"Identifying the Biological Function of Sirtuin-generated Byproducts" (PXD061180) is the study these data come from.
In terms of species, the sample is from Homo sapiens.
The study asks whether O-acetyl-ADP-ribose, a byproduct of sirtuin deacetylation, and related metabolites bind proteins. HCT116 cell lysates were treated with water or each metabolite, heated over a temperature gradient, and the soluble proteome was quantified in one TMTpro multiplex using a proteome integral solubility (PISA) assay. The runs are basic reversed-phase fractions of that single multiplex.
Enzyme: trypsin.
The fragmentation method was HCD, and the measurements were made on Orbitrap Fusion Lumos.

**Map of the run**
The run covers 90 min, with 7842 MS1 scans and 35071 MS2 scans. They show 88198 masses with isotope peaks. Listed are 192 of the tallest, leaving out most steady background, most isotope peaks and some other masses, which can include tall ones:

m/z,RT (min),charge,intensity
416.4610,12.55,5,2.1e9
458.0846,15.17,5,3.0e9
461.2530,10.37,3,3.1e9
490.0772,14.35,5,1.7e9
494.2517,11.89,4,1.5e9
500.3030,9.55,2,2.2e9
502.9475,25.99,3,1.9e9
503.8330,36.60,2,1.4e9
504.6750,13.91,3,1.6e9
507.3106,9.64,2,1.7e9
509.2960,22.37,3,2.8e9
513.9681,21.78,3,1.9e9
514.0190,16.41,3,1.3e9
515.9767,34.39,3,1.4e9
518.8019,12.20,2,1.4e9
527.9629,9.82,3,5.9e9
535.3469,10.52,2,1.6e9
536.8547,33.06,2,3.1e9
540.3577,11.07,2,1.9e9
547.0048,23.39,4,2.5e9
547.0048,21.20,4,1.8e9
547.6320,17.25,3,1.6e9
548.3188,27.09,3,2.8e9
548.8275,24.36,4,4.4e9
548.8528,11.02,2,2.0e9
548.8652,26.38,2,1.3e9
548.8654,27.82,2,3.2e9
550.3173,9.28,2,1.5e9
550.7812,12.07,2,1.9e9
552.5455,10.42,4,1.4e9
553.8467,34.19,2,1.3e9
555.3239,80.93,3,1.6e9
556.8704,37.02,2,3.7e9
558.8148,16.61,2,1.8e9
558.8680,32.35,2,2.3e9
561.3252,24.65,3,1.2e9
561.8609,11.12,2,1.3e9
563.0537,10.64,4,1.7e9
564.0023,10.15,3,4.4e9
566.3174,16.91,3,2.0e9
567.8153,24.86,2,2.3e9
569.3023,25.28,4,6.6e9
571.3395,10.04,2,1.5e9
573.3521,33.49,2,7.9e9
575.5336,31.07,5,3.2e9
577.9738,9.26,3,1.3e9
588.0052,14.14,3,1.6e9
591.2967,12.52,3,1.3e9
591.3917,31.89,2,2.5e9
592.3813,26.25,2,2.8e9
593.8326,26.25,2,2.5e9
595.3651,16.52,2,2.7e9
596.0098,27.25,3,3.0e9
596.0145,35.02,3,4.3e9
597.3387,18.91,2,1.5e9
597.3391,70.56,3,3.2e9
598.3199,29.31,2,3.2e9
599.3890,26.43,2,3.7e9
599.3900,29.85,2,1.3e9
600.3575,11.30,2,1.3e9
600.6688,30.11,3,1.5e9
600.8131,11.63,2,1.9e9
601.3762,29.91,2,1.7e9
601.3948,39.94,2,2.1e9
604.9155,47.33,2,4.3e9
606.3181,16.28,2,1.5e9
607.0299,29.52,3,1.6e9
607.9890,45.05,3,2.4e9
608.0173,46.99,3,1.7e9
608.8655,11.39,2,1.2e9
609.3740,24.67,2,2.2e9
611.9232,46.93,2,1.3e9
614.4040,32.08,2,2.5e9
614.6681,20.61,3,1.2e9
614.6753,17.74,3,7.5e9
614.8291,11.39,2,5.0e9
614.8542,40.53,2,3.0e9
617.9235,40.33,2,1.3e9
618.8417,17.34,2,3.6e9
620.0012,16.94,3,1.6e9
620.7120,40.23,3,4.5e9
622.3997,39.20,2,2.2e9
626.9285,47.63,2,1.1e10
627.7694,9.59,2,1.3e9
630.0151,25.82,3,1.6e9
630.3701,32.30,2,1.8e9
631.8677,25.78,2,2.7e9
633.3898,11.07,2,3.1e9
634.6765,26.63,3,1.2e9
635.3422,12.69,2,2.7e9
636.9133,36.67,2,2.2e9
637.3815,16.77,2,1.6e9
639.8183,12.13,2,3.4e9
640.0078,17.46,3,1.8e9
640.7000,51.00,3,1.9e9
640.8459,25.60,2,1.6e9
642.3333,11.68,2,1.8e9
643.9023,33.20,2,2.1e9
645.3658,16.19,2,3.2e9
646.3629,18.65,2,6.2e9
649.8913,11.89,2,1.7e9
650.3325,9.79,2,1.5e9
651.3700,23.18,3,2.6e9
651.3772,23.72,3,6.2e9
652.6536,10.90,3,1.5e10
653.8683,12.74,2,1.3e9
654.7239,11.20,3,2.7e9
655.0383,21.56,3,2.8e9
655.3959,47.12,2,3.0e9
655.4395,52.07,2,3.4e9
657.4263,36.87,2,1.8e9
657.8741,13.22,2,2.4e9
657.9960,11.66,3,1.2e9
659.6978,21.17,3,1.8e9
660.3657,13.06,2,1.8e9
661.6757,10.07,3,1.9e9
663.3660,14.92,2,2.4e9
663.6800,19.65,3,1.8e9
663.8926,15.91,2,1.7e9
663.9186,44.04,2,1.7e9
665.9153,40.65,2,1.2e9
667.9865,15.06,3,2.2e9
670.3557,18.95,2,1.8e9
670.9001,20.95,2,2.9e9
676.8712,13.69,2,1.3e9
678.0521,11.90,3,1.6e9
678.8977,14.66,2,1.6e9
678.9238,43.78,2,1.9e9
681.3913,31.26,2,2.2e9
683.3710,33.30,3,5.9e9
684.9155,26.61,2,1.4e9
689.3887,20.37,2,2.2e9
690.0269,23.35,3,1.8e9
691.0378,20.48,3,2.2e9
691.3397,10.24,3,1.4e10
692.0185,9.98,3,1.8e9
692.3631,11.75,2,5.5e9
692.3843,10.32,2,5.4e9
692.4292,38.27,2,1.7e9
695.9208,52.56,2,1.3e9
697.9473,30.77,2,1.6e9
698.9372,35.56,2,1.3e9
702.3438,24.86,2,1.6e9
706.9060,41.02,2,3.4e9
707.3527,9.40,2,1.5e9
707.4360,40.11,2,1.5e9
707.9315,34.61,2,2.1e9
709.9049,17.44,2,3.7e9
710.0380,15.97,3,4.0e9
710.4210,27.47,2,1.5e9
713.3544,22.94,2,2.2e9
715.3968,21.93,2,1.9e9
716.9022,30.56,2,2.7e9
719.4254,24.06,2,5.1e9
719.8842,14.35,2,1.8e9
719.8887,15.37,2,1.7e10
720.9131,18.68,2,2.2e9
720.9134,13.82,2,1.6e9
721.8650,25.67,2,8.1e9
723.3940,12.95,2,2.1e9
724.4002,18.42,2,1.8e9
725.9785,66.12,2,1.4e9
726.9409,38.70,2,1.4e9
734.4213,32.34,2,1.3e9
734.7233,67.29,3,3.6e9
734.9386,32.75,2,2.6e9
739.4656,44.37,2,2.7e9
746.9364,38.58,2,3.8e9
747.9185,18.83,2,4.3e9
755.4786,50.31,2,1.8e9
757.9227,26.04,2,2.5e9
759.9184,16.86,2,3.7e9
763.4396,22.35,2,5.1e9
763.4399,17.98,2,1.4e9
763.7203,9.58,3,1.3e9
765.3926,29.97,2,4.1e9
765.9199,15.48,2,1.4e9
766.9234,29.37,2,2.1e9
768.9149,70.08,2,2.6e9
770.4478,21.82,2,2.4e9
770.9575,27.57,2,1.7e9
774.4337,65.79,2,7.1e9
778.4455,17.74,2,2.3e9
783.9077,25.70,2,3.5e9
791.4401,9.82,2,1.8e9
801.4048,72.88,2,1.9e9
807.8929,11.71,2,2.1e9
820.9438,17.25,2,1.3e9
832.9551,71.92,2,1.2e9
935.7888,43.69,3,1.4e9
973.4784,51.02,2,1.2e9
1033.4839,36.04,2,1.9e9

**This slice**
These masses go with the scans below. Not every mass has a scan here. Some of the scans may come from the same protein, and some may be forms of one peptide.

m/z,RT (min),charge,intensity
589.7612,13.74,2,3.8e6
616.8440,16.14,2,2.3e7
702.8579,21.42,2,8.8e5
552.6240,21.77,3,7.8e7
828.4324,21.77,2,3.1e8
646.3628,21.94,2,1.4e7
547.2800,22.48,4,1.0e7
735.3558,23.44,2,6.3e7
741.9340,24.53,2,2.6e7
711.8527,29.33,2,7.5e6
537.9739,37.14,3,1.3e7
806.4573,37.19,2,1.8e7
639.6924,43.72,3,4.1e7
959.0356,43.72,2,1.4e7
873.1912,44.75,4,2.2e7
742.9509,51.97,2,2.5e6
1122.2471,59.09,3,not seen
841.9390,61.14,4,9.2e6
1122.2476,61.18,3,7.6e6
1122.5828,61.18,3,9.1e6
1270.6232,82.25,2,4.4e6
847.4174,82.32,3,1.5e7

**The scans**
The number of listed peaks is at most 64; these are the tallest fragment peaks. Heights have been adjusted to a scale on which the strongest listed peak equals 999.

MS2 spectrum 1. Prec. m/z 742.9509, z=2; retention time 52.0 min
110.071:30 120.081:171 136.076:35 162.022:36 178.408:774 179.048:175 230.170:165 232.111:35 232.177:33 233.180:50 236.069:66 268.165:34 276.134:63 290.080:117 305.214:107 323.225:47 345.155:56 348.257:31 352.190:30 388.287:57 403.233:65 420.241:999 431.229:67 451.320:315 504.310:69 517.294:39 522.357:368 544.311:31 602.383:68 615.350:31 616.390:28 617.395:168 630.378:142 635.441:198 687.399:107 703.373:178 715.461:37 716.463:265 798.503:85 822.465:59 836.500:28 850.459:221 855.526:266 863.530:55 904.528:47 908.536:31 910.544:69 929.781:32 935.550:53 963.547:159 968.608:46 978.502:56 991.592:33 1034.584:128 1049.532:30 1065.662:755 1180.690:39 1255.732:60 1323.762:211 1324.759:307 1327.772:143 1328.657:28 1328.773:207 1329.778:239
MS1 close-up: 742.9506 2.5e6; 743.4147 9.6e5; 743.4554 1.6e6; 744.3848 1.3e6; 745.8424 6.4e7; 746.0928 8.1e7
Ions assigned:
451.320,y1 +K(tmtpro)
522.357,y2 +A
635.441,y3 +I
798.503,y4 +Y
855.526,y5 +G
968.608,y6 +L
1065.662,y7 +P
420.241,b1 +(tmtpro)-D
517.294,b2 +P
630.378,b3 +L
687.399,b4 +G
850.459,b5 +Y
963.547,b6 +I
1034.584,b7 +A
602.383,a3
822.465,a5
935.550,a6
268.165,internal PLG
431.229,internal PLGY
544.311,internal PLGYI
615.350,internal PLGYIA
136.076,imm(Y)
305.214,intact tag
Candidates:
* (tmtpro)-DPLGYIAK(tmtpro), probability 0.99
Source protein: Lysine-specific demethylase 5C (KDM5C, P41229) (or a close relative)

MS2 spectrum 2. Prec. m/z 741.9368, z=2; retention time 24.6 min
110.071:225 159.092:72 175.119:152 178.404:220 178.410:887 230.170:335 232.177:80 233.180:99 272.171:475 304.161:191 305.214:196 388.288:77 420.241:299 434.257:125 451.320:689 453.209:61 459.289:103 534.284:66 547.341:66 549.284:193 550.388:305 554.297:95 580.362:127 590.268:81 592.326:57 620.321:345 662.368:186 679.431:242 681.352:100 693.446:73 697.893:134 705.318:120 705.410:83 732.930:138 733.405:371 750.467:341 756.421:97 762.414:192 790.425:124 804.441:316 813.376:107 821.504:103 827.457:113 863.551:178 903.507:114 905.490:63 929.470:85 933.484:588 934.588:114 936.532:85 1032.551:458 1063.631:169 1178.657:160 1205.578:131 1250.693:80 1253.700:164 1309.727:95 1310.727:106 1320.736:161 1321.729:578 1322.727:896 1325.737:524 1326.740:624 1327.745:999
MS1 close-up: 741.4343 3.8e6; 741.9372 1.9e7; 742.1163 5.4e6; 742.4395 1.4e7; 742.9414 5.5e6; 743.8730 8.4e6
Ions assigned:
451.320,y1 +K(tmtpro)
550.388,y2 +V
679.431,y3 +E
750.467,y4 +A
863.551,y5 +L
934.588,y6 +A
1063.631,y7 +E
420.241,b1 +(tmtpro)-D
549.284,b2 +E
620.321,b3 +A
733.405,b4 +L
804.441,b5 +A
933.484,b6 +E
1032.551,b7 +V
459.289,y6-NH3^2+
592.326,a3
705.410,a4
905.490,a6
732.930,prec-H2O^2+
305.214,intact tag
Candidates:
* (tmtpro)-DEALAEVK(tmtpro), probability 0.99
Source protein: ATP-dependent DNA helicase DDX11 (DDX11, Q96FC9) (or a close relative)

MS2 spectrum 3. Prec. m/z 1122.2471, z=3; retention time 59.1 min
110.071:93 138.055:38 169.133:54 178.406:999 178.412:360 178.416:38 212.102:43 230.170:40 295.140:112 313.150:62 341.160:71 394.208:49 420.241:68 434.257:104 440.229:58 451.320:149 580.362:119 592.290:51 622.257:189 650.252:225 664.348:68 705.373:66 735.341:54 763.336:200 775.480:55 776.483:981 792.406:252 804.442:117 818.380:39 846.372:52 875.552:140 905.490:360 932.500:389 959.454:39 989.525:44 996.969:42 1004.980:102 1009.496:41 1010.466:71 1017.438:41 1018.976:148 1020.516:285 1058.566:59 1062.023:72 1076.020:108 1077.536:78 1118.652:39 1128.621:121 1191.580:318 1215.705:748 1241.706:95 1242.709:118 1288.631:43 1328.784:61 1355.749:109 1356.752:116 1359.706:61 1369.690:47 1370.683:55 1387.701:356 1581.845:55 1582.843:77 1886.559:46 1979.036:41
Ions assigned:
451.320,y1 +K(tmtpro)
580.362,y2 +E
776.483,y4 +PV
875.552,y5 +V
1118.652,y7 +GW
1215.705,y8 +P
1328.784,y9 +I
989.525,y15^2+
434.257,b1 +(tmtpro)-E
664.348,b3 +TE
792.406,b4 +Q
905.490,b5 +I
1020.516,b6 +N(deam)
1077.536,b7 +G
1191.580,b8 +N
1288.631,b9 +P
1387.701,b10 +V
1018.976,b16^2+
1369.690,b10-H2O
1370.683,b10-NH3
1010.466,b16-NH3^2+
1359.706,a10
212.102,internal NP
341.160,internal PGW
440.229,internal PGWV
650.252,internal PDENGH
110.071,imm(H)
Candidates:
* (tmtpro)-ETEQIN(deam)GNPVPDENGHIPGWVPVEK(tmtpro), probability 0.99
Source protein: RNA ligase 1 (RLIG1, Q8N999)

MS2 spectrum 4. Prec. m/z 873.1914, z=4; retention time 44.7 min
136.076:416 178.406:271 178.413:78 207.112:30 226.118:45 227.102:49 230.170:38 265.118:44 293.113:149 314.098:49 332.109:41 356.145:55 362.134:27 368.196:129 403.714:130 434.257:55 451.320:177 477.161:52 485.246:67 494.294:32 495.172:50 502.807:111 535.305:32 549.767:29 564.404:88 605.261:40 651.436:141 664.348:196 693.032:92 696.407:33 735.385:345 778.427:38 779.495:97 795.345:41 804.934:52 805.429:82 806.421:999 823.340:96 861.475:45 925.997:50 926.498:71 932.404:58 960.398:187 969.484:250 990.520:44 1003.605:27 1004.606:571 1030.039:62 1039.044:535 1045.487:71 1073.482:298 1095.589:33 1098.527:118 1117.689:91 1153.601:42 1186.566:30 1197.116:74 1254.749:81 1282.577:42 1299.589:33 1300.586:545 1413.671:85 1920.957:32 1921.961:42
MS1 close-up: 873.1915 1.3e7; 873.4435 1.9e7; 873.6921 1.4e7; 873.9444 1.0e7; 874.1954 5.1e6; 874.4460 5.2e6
Ions assigned:
451.320,y1 +K(tmtpro)
564.404,y2 +L
651.436,y3 +S
779.495,y4 +Q
1004.606,y6 +PQ
502.807,y6^2+
1117.689,y7 +L
1254.749,y8 +H
696.407,y9^2+ +H
804.934,y11^2+ +C(cam)G
861.475,y12^2+ +L
925.997,y13^2+ +E
990.520,y14^2+ +E
1039.044,y15^2+ +P
693.032,y15^3+
1095.589,y16^2+ +I
434.257,b1 +(tmtpro)-E
535.305,b2 +T
664.348,b3 +E
735.385,b4 +A
806.421,b5 +A
969.484,b6 +Y
1098.527,b7 +E
1300.586,b9 +SD
1413.671,b10 +I
494.294,y6-NH3^2+
1030.039,y15-H2O^2+
1282.577,b9-H2O
778.427,a5
226.118,internal PQ
227.102,internal PE
265.118,internal YE-CO
293.113,internal YE
314.098,internal ESD-H2O
332.109,internal ESD
356.145,internal PEE
495.172,internal YESD
136.076,imm(Y)
805.429,y11^2+ M+1
926.498,y13^2+ M+1
Candidates:
* (tmtpro)-ETEAAYESDIPEELC(cam)GHHLPQQSLK(tmtpro), probability 0.99
Source protein: DIS3-like exonuclease 2 (DIS3L2, Q8IYB7)

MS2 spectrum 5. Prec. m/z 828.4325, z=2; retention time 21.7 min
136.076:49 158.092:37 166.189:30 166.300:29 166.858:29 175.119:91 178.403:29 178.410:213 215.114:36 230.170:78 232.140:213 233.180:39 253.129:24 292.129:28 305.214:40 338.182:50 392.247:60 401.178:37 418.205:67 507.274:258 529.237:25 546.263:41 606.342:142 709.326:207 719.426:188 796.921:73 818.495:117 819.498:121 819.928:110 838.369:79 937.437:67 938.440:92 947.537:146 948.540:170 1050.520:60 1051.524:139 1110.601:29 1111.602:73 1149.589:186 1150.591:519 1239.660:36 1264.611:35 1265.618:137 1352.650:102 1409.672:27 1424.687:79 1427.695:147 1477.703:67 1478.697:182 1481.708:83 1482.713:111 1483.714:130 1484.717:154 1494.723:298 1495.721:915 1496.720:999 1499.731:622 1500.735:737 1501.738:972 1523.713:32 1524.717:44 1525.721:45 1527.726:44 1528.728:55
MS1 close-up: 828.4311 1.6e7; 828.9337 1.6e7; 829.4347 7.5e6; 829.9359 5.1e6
Ions assigned:
175.119,y1 +R
232.140,y2 +G
418.205,y4 +GE
546.263,y5 +Q
709.326,y6 +Y
838.369,y7 +E
937.437,y8 +V
1050.520,y9 +L
1149.589,y10 +V
1264.611,y11 +D
392.247,b1 +(tmtpro)-S
507.274,b2 +D
606.342,b3 +V
719.426,b4 +L
818.495,b5 +V
947.537,b6 +E
1110.601,b7 +Y
158.092,y1-NH3
215.114,y2-NH3
401.178,y4-NH3
529.237,y5-NH3
136.076,imm(Y)
305.214,intact tag
819.498,b5 M+1
948.540,b6 M+1
Candidates:
* (tmtpro)-SDVLVEYQGEGR, probability 0.99
Source protein: N-acetylglucosamine-6-sulfatase (GNS, P15586)

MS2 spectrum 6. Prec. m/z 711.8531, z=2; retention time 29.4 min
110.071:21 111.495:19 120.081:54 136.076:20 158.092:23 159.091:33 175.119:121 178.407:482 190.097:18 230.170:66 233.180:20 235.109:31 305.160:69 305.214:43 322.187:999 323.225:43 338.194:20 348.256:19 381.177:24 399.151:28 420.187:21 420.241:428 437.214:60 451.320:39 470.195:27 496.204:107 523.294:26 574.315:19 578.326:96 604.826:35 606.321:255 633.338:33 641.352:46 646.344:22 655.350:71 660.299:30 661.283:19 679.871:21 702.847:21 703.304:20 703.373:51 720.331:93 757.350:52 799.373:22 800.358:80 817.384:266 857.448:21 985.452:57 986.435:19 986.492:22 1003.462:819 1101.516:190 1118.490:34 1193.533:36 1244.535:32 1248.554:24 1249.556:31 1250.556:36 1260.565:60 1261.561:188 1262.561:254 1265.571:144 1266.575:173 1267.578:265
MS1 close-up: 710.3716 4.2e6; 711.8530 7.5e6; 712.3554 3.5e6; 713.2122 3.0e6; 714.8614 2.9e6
Ions assigned:
175.119,y1 +R
322.187,y2 +F
437.214,y3 +D
720.331,y6 +PGE
817.384,y7 +P
1003.462,y8 +W
420.241,b1 +(tmtpro)-D
606.321,b2 +W
703.373,b3 +P
857.448,b5 +PG
986.492,b6 +E
1101.516,b7 +D
158.092,y1-NH3
305.160,y2-NH3
420.187,y3-NH3
703.304,y6-NH3
799.373,y7-H2O
800.358,y7-NH3
985.452,y8-H2O
986.435,y8-NH3
578.326,a2
702.847,prec-H2O^2+
381.177,internal PPGE
399.151,internal PGED
496.204,internal PPGED
120.081,imm(F)
159.091,imm(W)
305.214,intact tag
Candidates:
* (tmtpro)-DWPPGEDFR, probability 0.99
Source protein: Lysine-specific demethylase 3B (KDM3B, Q7LBC6) (or a close relative)

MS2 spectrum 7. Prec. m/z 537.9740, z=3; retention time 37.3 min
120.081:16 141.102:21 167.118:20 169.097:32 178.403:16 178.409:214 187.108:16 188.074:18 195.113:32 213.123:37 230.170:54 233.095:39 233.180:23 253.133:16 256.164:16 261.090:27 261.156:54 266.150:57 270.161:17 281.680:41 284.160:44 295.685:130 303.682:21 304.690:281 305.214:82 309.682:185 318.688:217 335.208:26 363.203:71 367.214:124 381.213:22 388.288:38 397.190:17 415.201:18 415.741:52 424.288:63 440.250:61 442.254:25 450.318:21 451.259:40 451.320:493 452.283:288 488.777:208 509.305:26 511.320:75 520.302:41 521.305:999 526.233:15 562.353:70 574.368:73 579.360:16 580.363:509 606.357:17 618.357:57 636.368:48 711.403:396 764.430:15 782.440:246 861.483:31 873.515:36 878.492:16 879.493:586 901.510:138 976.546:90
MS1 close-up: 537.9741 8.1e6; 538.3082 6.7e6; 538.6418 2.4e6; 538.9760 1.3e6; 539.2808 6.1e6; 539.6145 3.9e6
Ions assigned:
451.320,y1 +K(tmtpro)
580.363,y2 +E
711.403,y3 +M
782.440,y4 +A
879.493,y5 +P
440.250,y5^2+
976.546,y6 +P
488.777,y6^2+
452.283,b1 +(tmtpro)-F
636.368,b3 +SP
901.510,b6 +PPA
562.353,y2-H2O
281.680,y2-H2O^2+
764.430,y4-H2O
861.483,y5-H2O
521.305,b2-H2O
618.357,b3-H2O
424.288,a1
511.320,a2
873.515,a6
141.102,internal PA-CO
167.118,internal PP-CO
169.097,internal PA
195.113,internal PP
233.095,internal ME-CO
261.090,internal ME
266.150,internal PPA
363.203,internal PPPA
397.190,internal PPAM
526.233,internal PPAME
120.081,imm(F)
305.214,intact tag
Candidates:
* (tmtpro)-FSPPPAMEK(tmtpro), probability 0.99
Source protein: Pseudouridine-5'-phosphatase (PUDP, Q08623)

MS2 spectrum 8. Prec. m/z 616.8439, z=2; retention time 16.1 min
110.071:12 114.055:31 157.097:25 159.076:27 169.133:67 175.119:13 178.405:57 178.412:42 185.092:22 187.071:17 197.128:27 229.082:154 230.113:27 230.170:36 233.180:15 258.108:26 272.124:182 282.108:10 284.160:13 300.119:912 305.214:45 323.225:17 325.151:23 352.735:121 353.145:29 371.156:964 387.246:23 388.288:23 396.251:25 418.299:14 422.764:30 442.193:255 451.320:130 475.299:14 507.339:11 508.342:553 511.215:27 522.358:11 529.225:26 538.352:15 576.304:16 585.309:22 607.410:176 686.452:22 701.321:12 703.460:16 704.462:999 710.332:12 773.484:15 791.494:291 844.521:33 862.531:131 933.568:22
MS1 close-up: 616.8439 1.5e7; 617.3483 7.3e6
Ions assigned:
451.320,y1 +K(tmtpro)
508.342,y2 +G
607.410,y3 +V
704.462,y4 +P
791.494,y5 +S
396.251,y5^2+
862.531,y6 +A
933.568,y7 +A
114.055,b1 +(ac)-A
229.082,b2 +D
300.119,b3 +A
371.156,b4 +A
442.193,b5 +A
529.225,b6 +S
686.452,y4-H2O
773.484,y5-H2O
387.246,y5-H2O^2+
844.521,y6-H2O
422.764,y6-H2O^2+
282.108,b3-H2O
353.145,b4-H2O
511.215,b6-H2O
272.124,a3
157.097,internal VG
159.076,internal AS
169.133,internal PV-CO
185.092,internal SP
187.071,internal DA
197.128,internal PV
230.113,internal AAS
258.108,internal DAA
284.160,internal SPV
305.214,intact tag
Candidates:
* (ac)-ADAAASPVGK(tmtpro), probability 0.99
Source protein: Lysine-specific demethylase 3B (KDM3B, Q7LBC6)

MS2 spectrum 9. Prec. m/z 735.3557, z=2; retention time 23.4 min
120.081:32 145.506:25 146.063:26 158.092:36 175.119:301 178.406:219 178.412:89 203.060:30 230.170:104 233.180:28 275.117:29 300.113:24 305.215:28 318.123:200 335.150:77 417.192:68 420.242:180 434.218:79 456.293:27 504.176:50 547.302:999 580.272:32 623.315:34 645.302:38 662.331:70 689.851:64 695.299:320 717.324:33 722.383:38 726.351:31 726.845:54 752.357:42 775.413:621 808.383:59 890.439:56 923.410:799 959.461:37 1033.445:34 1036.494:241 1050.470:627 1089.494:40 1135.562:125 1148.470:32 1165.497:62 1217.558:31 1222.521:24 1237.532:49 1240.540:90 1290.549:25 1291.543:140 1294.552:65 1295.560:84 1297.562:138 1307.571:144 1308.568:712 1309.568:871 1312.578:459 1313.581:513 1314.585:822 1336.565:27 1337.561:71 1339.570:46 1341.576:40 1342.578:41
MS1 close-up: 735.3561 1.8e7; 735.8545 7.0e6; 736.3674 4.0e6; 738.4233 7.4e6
Ions assigned:
175.119,y1 +R
335.150,y2 +C(cam)
434.218,y3 +V
547.302,y4 +I
662.331,y5 +D
775.413,y6 +L
890.439,y7 +D
1050.470,y8 +C(cam)
420.242,b1 +(tmtpro)-D
580.272,b2 +C(cam)
695.299,b3 +D
808.383,b4 +L
923.410,b5 +D
1036.494,b6 +I
1135.562,b7 +V
158.092,y1-NH3
318.123,y2-NH3
417.192,y3-NH3
645.302,y5-NH3
1033.445,y8-NH3
726.351,prec-H2O^2+
726.845,prec-NH3^2+
504.176,internal C(cam)DLD
305.215,intact tag
Candidates:
* (tmtpro)-DC(cam)DLDIVC(cam)R, probability 0.99
Source protein: Aldehyde dehydrogenase family 3 member A2 (ALDH3A2, P51648)

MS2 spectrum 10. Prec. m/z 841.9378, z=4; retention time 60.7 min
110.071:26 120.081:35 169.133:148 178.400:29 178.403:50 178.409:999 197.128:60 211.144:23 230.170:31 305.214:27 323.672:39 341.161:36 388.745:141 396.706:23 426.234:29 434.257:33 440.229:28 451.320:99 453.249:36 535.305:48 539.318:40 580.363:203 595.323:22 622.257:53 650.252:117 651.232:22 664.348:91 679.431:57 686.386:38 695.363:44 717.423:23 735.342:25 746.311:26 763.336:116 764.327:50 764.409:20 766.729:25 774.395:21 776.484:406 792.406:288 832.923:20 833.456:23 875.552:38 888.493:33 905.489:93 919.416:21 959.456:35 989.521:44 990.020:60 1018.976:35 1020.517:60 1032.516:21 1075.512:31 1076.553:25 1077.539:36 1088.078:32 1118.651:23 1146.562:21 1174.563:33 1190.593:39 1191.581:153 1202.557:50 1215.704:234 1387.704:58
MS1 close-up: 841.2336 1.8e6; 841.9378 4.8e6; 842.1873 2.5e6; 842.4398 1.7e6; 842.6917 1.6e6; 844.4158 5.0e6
The same neutral mass as scan 3, in a different charge state, but 2 min later. Shared peaks include that scan's b16^2+, y1, y2, y4, y5, y7, y8 and y15^2+.
Ions assigned:
451.320,y1 +K(tmtpro)
580.363,y2 +E
679.431,y3 +V
776.484,y4 +P
388.745,y4^2+
875.552,y5 +V
1118.651,y7 +GW
1215.704,y8 +P
989.521,y15^2+
434.257,b1 +(tmtpro)-E
535.305,b2 +T
664.348,b3 +E
792.406,b4 +Q
905.489,b5 +I
1020.517,b6 +N(deam)
1077.539,b7 +G
1191.581,b8 +N
1387.704,b10 +PV
1018.976,b16^2+
1075.512,b17^2+ +I
774.395,b4-H2O
1174.563,b8-NH3
764.409,a4
169.133,internal PV-CO
197.128,internal PV
211.144,internal IP
341.161,internal PGW
440.229,internal PGWV
650.252,internal PDENGH
110.071,imm(H)
305.214,intact tag
990.020,y15^2+ M+1
Candidates:
* (tmtpro)-ETEQIN(deam)GNPVPDENGHIPGWVPVEK(tmtpro), probability 0.98
Source protein: RNA ligase 1 (RLIG1, Q8N999)

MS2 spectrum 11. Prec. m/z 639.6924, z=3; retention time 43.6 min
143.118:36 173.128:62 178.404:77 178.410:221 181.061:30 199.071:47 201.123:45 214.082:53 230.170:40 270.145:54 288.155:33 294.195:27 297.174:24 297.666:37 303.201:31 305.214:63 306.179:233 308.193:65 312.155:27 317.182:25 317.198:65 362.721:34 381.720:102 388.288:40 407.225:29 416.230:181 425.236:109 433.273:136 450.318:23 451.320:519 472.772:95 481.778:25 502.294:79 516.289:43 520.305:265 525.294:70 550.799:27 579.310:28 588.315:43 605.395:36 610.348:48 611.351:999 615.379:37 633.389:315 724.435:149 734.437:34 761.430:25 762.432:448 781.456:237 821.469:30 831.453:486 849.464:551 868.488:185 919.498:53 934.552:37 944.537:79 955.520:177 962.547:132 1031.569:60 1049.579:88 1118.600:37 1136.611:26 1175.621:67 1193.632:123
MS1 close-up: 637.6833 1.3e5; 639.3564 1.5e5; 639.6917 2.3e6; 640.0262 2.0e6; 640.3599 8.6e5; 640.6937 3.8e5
Ions assigned:
451.320,y1 +K(tmtpro)
611.351,y2 +C(cam)
306.179,y2^2+
724.435,y3 +L
362.721,y3^2+
781.456,y4 +G
868.488,y5 +S
955.520,y6 +S
433.273,b1 +(tmtpro)-Q
520.305,b2 +S
633.389,b3 +L
762.432,b4 +E
849.464,b5 +S
962.547,b6 +L
1049.579,b7 +S
1136.611,b8 +S
1193.632,b9 +G
297.666,y2-NH3^2+
502.294,b2-H2O
615.379,b3-H2O
831.453,b5-H2O
944.537,b6-H2O
1031.569,b7-H2O
1118.600,b8-H2O
1175.621,b9-H2O
605.395,a3
734.437,a4
821.469,a5
934.552,a6
173.128,internal SL-CO
201.123,internal SL
270.145,internal SLS-H2O
288.155,internal SLS
305.214,intact tag
Candidates:
* (tmtpro)-QSLESLSSGLC(cam)K(tmtpro), probability 0.99
Source protein: Lysine-specific demethylase 3B (KDM3B, Q7LBC6)

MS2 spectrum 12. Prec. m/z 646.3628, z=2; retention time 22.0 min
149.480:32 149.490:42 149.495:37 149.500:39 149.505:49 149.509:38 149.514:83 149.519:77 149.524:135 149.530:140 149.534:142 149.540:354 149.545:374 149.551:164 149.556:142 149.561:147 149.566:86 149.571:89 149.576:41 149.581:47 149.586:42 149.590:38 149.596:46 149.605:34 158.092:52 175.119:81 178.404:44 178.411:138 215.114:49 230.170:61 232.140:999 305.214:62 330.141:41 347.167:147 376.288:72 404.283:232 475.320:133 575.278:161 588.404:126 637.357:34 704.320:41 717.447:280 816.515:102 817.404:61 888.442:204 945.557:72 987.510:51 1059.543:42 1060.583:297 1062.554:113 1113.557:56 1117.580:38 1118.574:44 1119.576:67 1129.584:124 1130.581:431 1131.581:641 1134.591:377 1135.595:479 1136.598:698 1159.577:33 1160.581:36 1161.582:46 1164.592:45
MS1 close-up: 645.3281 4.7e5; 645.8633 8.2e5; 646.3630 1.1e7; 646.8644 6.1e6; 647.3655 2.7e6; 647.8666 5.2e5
Ions assigned:
175.119,y1 +R
232.140,y2 +G
347.167,y3 +D
575.278,y5 +VE
704.320,y6 +E
817.404,y7 +L
888.442,y8 +A
404.283,b1 +(tmtpro)-V
475.320,b2 +A
588.404,b3 +L
717.447,b4 +E
816.515,b5 +V
945.557,b6 +E
1060.583,b7 +D
158.092,y1-NH3
215.114,y2-NH3
330.141,y3-NH3
376.288,a1
637.357,prec-H2O^2+
305.214,intact tag
Candidates:
* (tmtpro)-VALEVEDGR, probability 0.99
Source protein: Lysine-specific demethylase 5C (KDM5C, P41229) (or a close relative)

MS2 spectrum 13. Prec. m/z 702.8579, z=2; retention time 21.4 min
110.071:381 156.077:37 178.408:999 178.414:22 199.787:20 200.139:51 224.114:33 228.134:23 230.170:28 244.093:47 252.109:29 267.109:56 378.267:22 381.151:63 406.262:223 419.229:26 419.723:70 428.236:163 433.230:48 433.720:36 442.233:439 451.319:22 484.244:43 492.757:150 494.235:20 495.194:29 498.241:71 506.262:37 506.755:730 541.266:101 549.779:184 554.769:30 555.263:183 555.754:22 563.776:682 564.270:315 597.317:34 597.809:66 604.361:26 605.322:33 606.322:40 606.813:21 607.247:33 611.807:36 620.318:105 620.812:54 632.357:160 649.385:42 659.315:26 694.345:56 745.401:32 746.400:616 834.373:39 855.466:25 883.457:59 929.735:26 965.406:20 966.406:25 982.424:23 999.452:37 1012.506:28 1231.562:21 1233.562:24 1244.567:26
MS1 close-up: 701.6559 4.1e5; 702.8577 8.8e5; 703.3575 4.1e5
Ions assigned:
659.315,y5
999.452,y8 +PEN
406.262,b1 +(tmtpro)-T
632.357,b3 +PE
746.400,b4 +N
883.457,b5 +H
442.233,b5^2+
1012.506,b6 +E
506.755,b6^2+
563.776,b7^2+ +N
620.318,b8^2+ +L
982.424,y8-NH3
433.230,b5-H2O^2+
433.720,b5-NH3^2+
498.241,b6-NH3^2+
554.769,b7-H2O^2+
555.263,b7-NH3^2+
611.807,b8-NH3^2+
378.267,a1
604.361,a3
855.466,a5
694.345,prec-NH3^2+
200.139,internal NL-CO
224.114,internal NH-CO
228.134,internal NL
244.093,internal EN
252.109,internal NH
267.109,internal HE
381.151,internal ENH
494.235,internal HENL
495.194,internal NHEN
607.247,internal PENHE
110.071,imm(H)
Candidates:
* (tmtpro)-TPENHENLF, probability 0.99
Source protein: Lysine-specific demethylase 3B (KDM3B, Q7LBC6)

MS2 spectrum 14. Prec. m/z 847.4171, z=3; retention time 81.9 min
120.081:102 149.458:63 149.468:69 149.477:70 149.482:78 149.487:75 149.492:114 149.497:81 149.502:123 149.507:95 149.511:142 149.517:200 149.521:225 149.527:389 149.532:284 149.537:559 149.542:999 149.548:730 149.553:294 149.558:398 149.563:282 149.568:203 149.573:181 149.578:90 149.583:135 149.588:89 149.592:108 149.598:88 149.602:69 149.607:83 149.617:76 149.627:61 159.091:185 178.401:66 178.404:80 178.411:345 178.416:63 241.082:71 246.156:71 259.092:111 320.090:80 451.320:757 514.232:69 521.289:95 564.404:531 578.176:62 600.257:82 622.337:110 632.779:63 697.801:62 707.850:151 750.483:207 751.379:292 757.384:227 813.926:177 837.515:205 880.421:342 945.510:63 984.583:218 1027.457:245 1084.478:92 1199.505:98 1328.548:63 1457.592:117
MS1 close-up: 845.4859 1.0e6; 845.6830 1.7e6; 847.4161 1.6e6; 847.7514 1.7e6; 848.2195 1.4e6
Ions assigned:
451.320,y1 +K(tmtpro)
564.404,y2 +L
750.483,y3 +W
837.515,y4 +S
984.583,y5 +F
521.289,b2 +(tmtpro)-SE
622.337,b3 +T
751.379,b4 +E
880.421,b5 +E
1027.457,b6 +M(ox)
1084.478,b7 +G
1199.505,b8 +D
1328.548,b9 +E
1457.592,b10 +E
320.090,internal M(ox)GD
120.081,imm(F)
159.091,imm(W)
Candidates:
* (tmtpro)-SETEEM(ox)GDEEVFSWLK(tmtpro), probability 0.99
Source protein: Lysine-specific demethylase 3B (KDM3B, Q7LBC6)

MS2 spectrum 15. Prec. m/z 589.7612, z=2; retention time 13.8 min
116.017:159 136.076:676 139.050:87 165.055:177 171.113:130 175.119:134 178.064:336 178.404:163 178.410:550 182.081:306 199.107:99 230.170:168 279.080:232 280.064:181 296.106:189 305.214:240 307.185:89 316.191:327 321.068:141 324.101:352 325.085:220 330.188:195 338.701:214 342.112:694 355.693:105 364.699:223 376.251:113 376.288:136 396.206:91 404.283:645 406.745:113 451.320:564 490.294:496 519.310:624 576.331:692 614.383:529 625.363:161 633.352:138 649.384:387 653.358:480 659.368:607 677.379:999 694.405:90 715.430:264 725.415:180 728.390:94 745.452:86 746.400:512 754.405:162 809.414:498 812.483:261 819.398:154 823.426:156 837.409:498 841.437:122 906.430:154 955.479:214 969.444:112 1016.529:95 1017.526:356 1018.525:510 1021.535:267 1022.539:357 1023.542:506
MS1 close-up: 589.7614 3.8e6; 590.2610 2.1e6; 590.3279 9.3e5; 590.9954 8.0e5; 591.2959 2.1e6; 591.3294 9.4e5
Ions assigned:
182.081,y1 +Y
342.112,y2 +C(cam)
404.283,b1 +(tmtpro)-V
519.310,b2 +D
576.331,b3 +G
677.379,b4 +T
837.409,b5 +C(cam)
324.101,y2-H2O
659.368,b4-H2O
819.398,b5-H2O
376.288,a1
649.384,a4
809.414,a5
136.076,imm(Y)
305.214,intact tag
Candidates:
* (tmtpro)-VDGTC(cam)C(cam)Y, probability 0.99
Source protein: RNA ligase 1 (RLIG1, Q8N999)

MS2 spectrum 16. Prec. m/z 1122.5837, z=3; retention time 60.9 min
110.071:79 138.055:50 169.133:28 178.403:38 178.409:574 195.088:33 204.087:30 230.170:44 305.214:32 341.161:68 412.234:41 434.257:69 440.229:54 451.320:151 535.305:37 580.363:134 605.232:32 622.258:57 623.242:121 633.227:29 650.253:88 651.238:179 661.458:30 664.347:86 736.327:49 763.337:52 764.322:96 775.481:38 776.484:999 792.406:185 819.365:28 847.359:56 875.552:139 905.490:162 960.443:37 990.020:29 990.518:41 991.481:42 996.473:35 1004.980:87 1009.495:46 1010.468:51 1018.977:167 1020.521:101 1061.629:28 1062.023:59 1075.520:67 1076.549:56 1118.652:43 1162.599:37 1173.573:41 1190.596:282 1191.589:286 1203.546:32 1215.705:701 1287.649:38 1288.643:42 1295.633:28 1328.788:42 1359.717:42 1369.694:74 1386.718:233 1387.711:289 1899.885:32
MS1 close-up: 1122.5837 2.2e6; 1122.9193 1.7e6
Ions assigned:
451.320,y1 +K(tmtpro)
580.363,y2 +E
776.484,y4 +PV
875.552,y5 +V
1061.629,y6 +W
1118.652,y7 +G
1215.705,y8 +P
1328.788,y9 +I
990.020,y15^2+
434.257,b1 +(tmtpro)-E
535.305,b2 +T
664.347,b3 +E
792.406,b4 +Q
905.490,b5 +I
1076.549,b7 +NG
1190.596,b8 +N
1287.649,b9 +P
1386.718,b10 +V
1899.885,b15
1018.977,b16^2+ +H
1075.520,b17^2+ +I
1173.573,b8-NH3
1369.694,b10-NH3
1010.468,b16-NH3^2+
1162.599,a8
195.088,internal GH
341.161,internal PGW
440.229,internal PGWV
651.238,internal PDEN(deam)GH
110.071,imm(H)
305.214,intact tag
990.518,y15^2+ M+1
1191.589,b8 M+1
1288.643,b9 M+1
1387.711,b10 M+1
Candidates:
* (tmtpro)-ETEQINGNPVPDEN(deam)GHIPGWVPVEK(tmtpro) isolated at M+1, probability 0.85
Source protein: RNA ligase 1 (RLIG1, Q8N999)

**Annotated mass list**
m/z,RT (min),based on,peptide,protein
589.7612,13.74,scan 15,(tmtpro)-VDGTC(cam)C(cam)Y,RLIG1
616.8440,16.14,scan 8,(ac)-ADAAASPVGK(tmtpro),KDM3B
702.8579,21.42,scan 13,(tmtpro)-TPENHENLF,KDM3B
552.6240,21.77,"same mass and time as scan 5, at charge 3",(tmtpro)-SDVLVEYQGEGR,GNS
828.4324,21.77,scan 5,(tmtpro)-SDVLVEYQGEGR,GNS
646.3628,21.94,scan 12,(tmtpro)-VALEVEDGR,KDM5C (or a close relative)
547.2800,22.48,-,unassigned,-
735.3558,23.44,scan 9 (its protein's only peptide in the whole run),(tmtpro)-DC(cam)DLDIVC(cam)R,ALDH3A2 (rests on one peptide)
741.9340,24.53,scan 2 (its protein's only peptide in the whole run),(tmtpro)-DEALAEVK(tmtpro),DDX11 (or a close relative) (rests on one peptide)
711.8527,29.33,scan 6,(tmtpro)-DWPPGEDFR,KDM3B (or a close relative)
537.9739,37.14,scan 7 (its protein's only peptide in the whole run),(tmtpro)-FSPPPAMEK(tmtpro),PUDP (rests on one peptide)
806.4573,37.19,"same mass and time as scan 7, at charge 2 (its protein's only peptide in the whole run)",(tmtpro)-FSPPPAMEK(tmtpro),PUDP (rests on one peptide)
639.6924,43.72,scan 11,(tmtpro)-QSLESLSSGLC(cam)K(tmtpro),KDM3B
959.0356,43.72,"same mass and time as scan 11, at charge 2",(tmtpro)-QSLESLSSGLC(cam)K(tmtpro),KDM3B
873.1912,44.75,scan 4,(tmtpro)-ETEAAYESDIPEELC(cam)GHHLPQQSLK(tmtpro),DIS3L2
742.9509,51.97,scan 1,(tmtpro)-DPLGYIAK(tmtpro),KDM5C (or a close relative)
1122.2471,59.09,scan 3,(tmtpro)-ETEQIN(deam)GNPVPDENGHIPGWVPVEK(tmtpro),RLIG1
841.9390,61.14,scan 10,(tmtpro)-ETEQIN(deam)GNPVPDENGHIPGWVPVEK(tmtpro),RLIG1
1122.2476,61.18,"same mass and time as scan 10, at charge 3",(tmtpro)-ETEQIN(deam)GNPVPDENGHIPGWVPVEK(tmtpro),RLIG1
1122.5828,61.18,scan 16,(tmtpro)-ETEQINGNPVPDEN(deam)GHIPGWVPVEK(tmtpro) isolated at M+1,RLIG1
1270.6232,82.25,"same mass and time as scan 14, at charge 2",(tmtpro)-SETEEM(ox)GDEEVFSWLK(tmtpro),KDM3B
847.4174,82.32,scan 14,(tmtpro)-SETEEM(ox)GDEEVFSWLK(tmtpro),KDM3B

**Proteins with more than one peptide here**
- Scans 1 and 12: 2 peptides of Lysine-specific demethylase 5C (KDM5C, P41229). These scans cover residues 26-33 and 779-787 of its 1560 residues. Each could also come from a close relative.
- Scans 3, 10, 15 and 16: 2 peptides of RNA ligase 1 (RLIG1, Q8N999). These scans cover residues 58-64 and 123-147 of its 325 residues.
- Scans 6, 8, 11, 13 and 14: 5 peptides of Lysine-specific demethylase 3B (KDM3B, Q7LBC6). These scans cover residues 2-11, 559-570, 614-622, 1066-1081 and 1487-1495 of its 1761 residues. 1 of the peptides could also come from a close relative.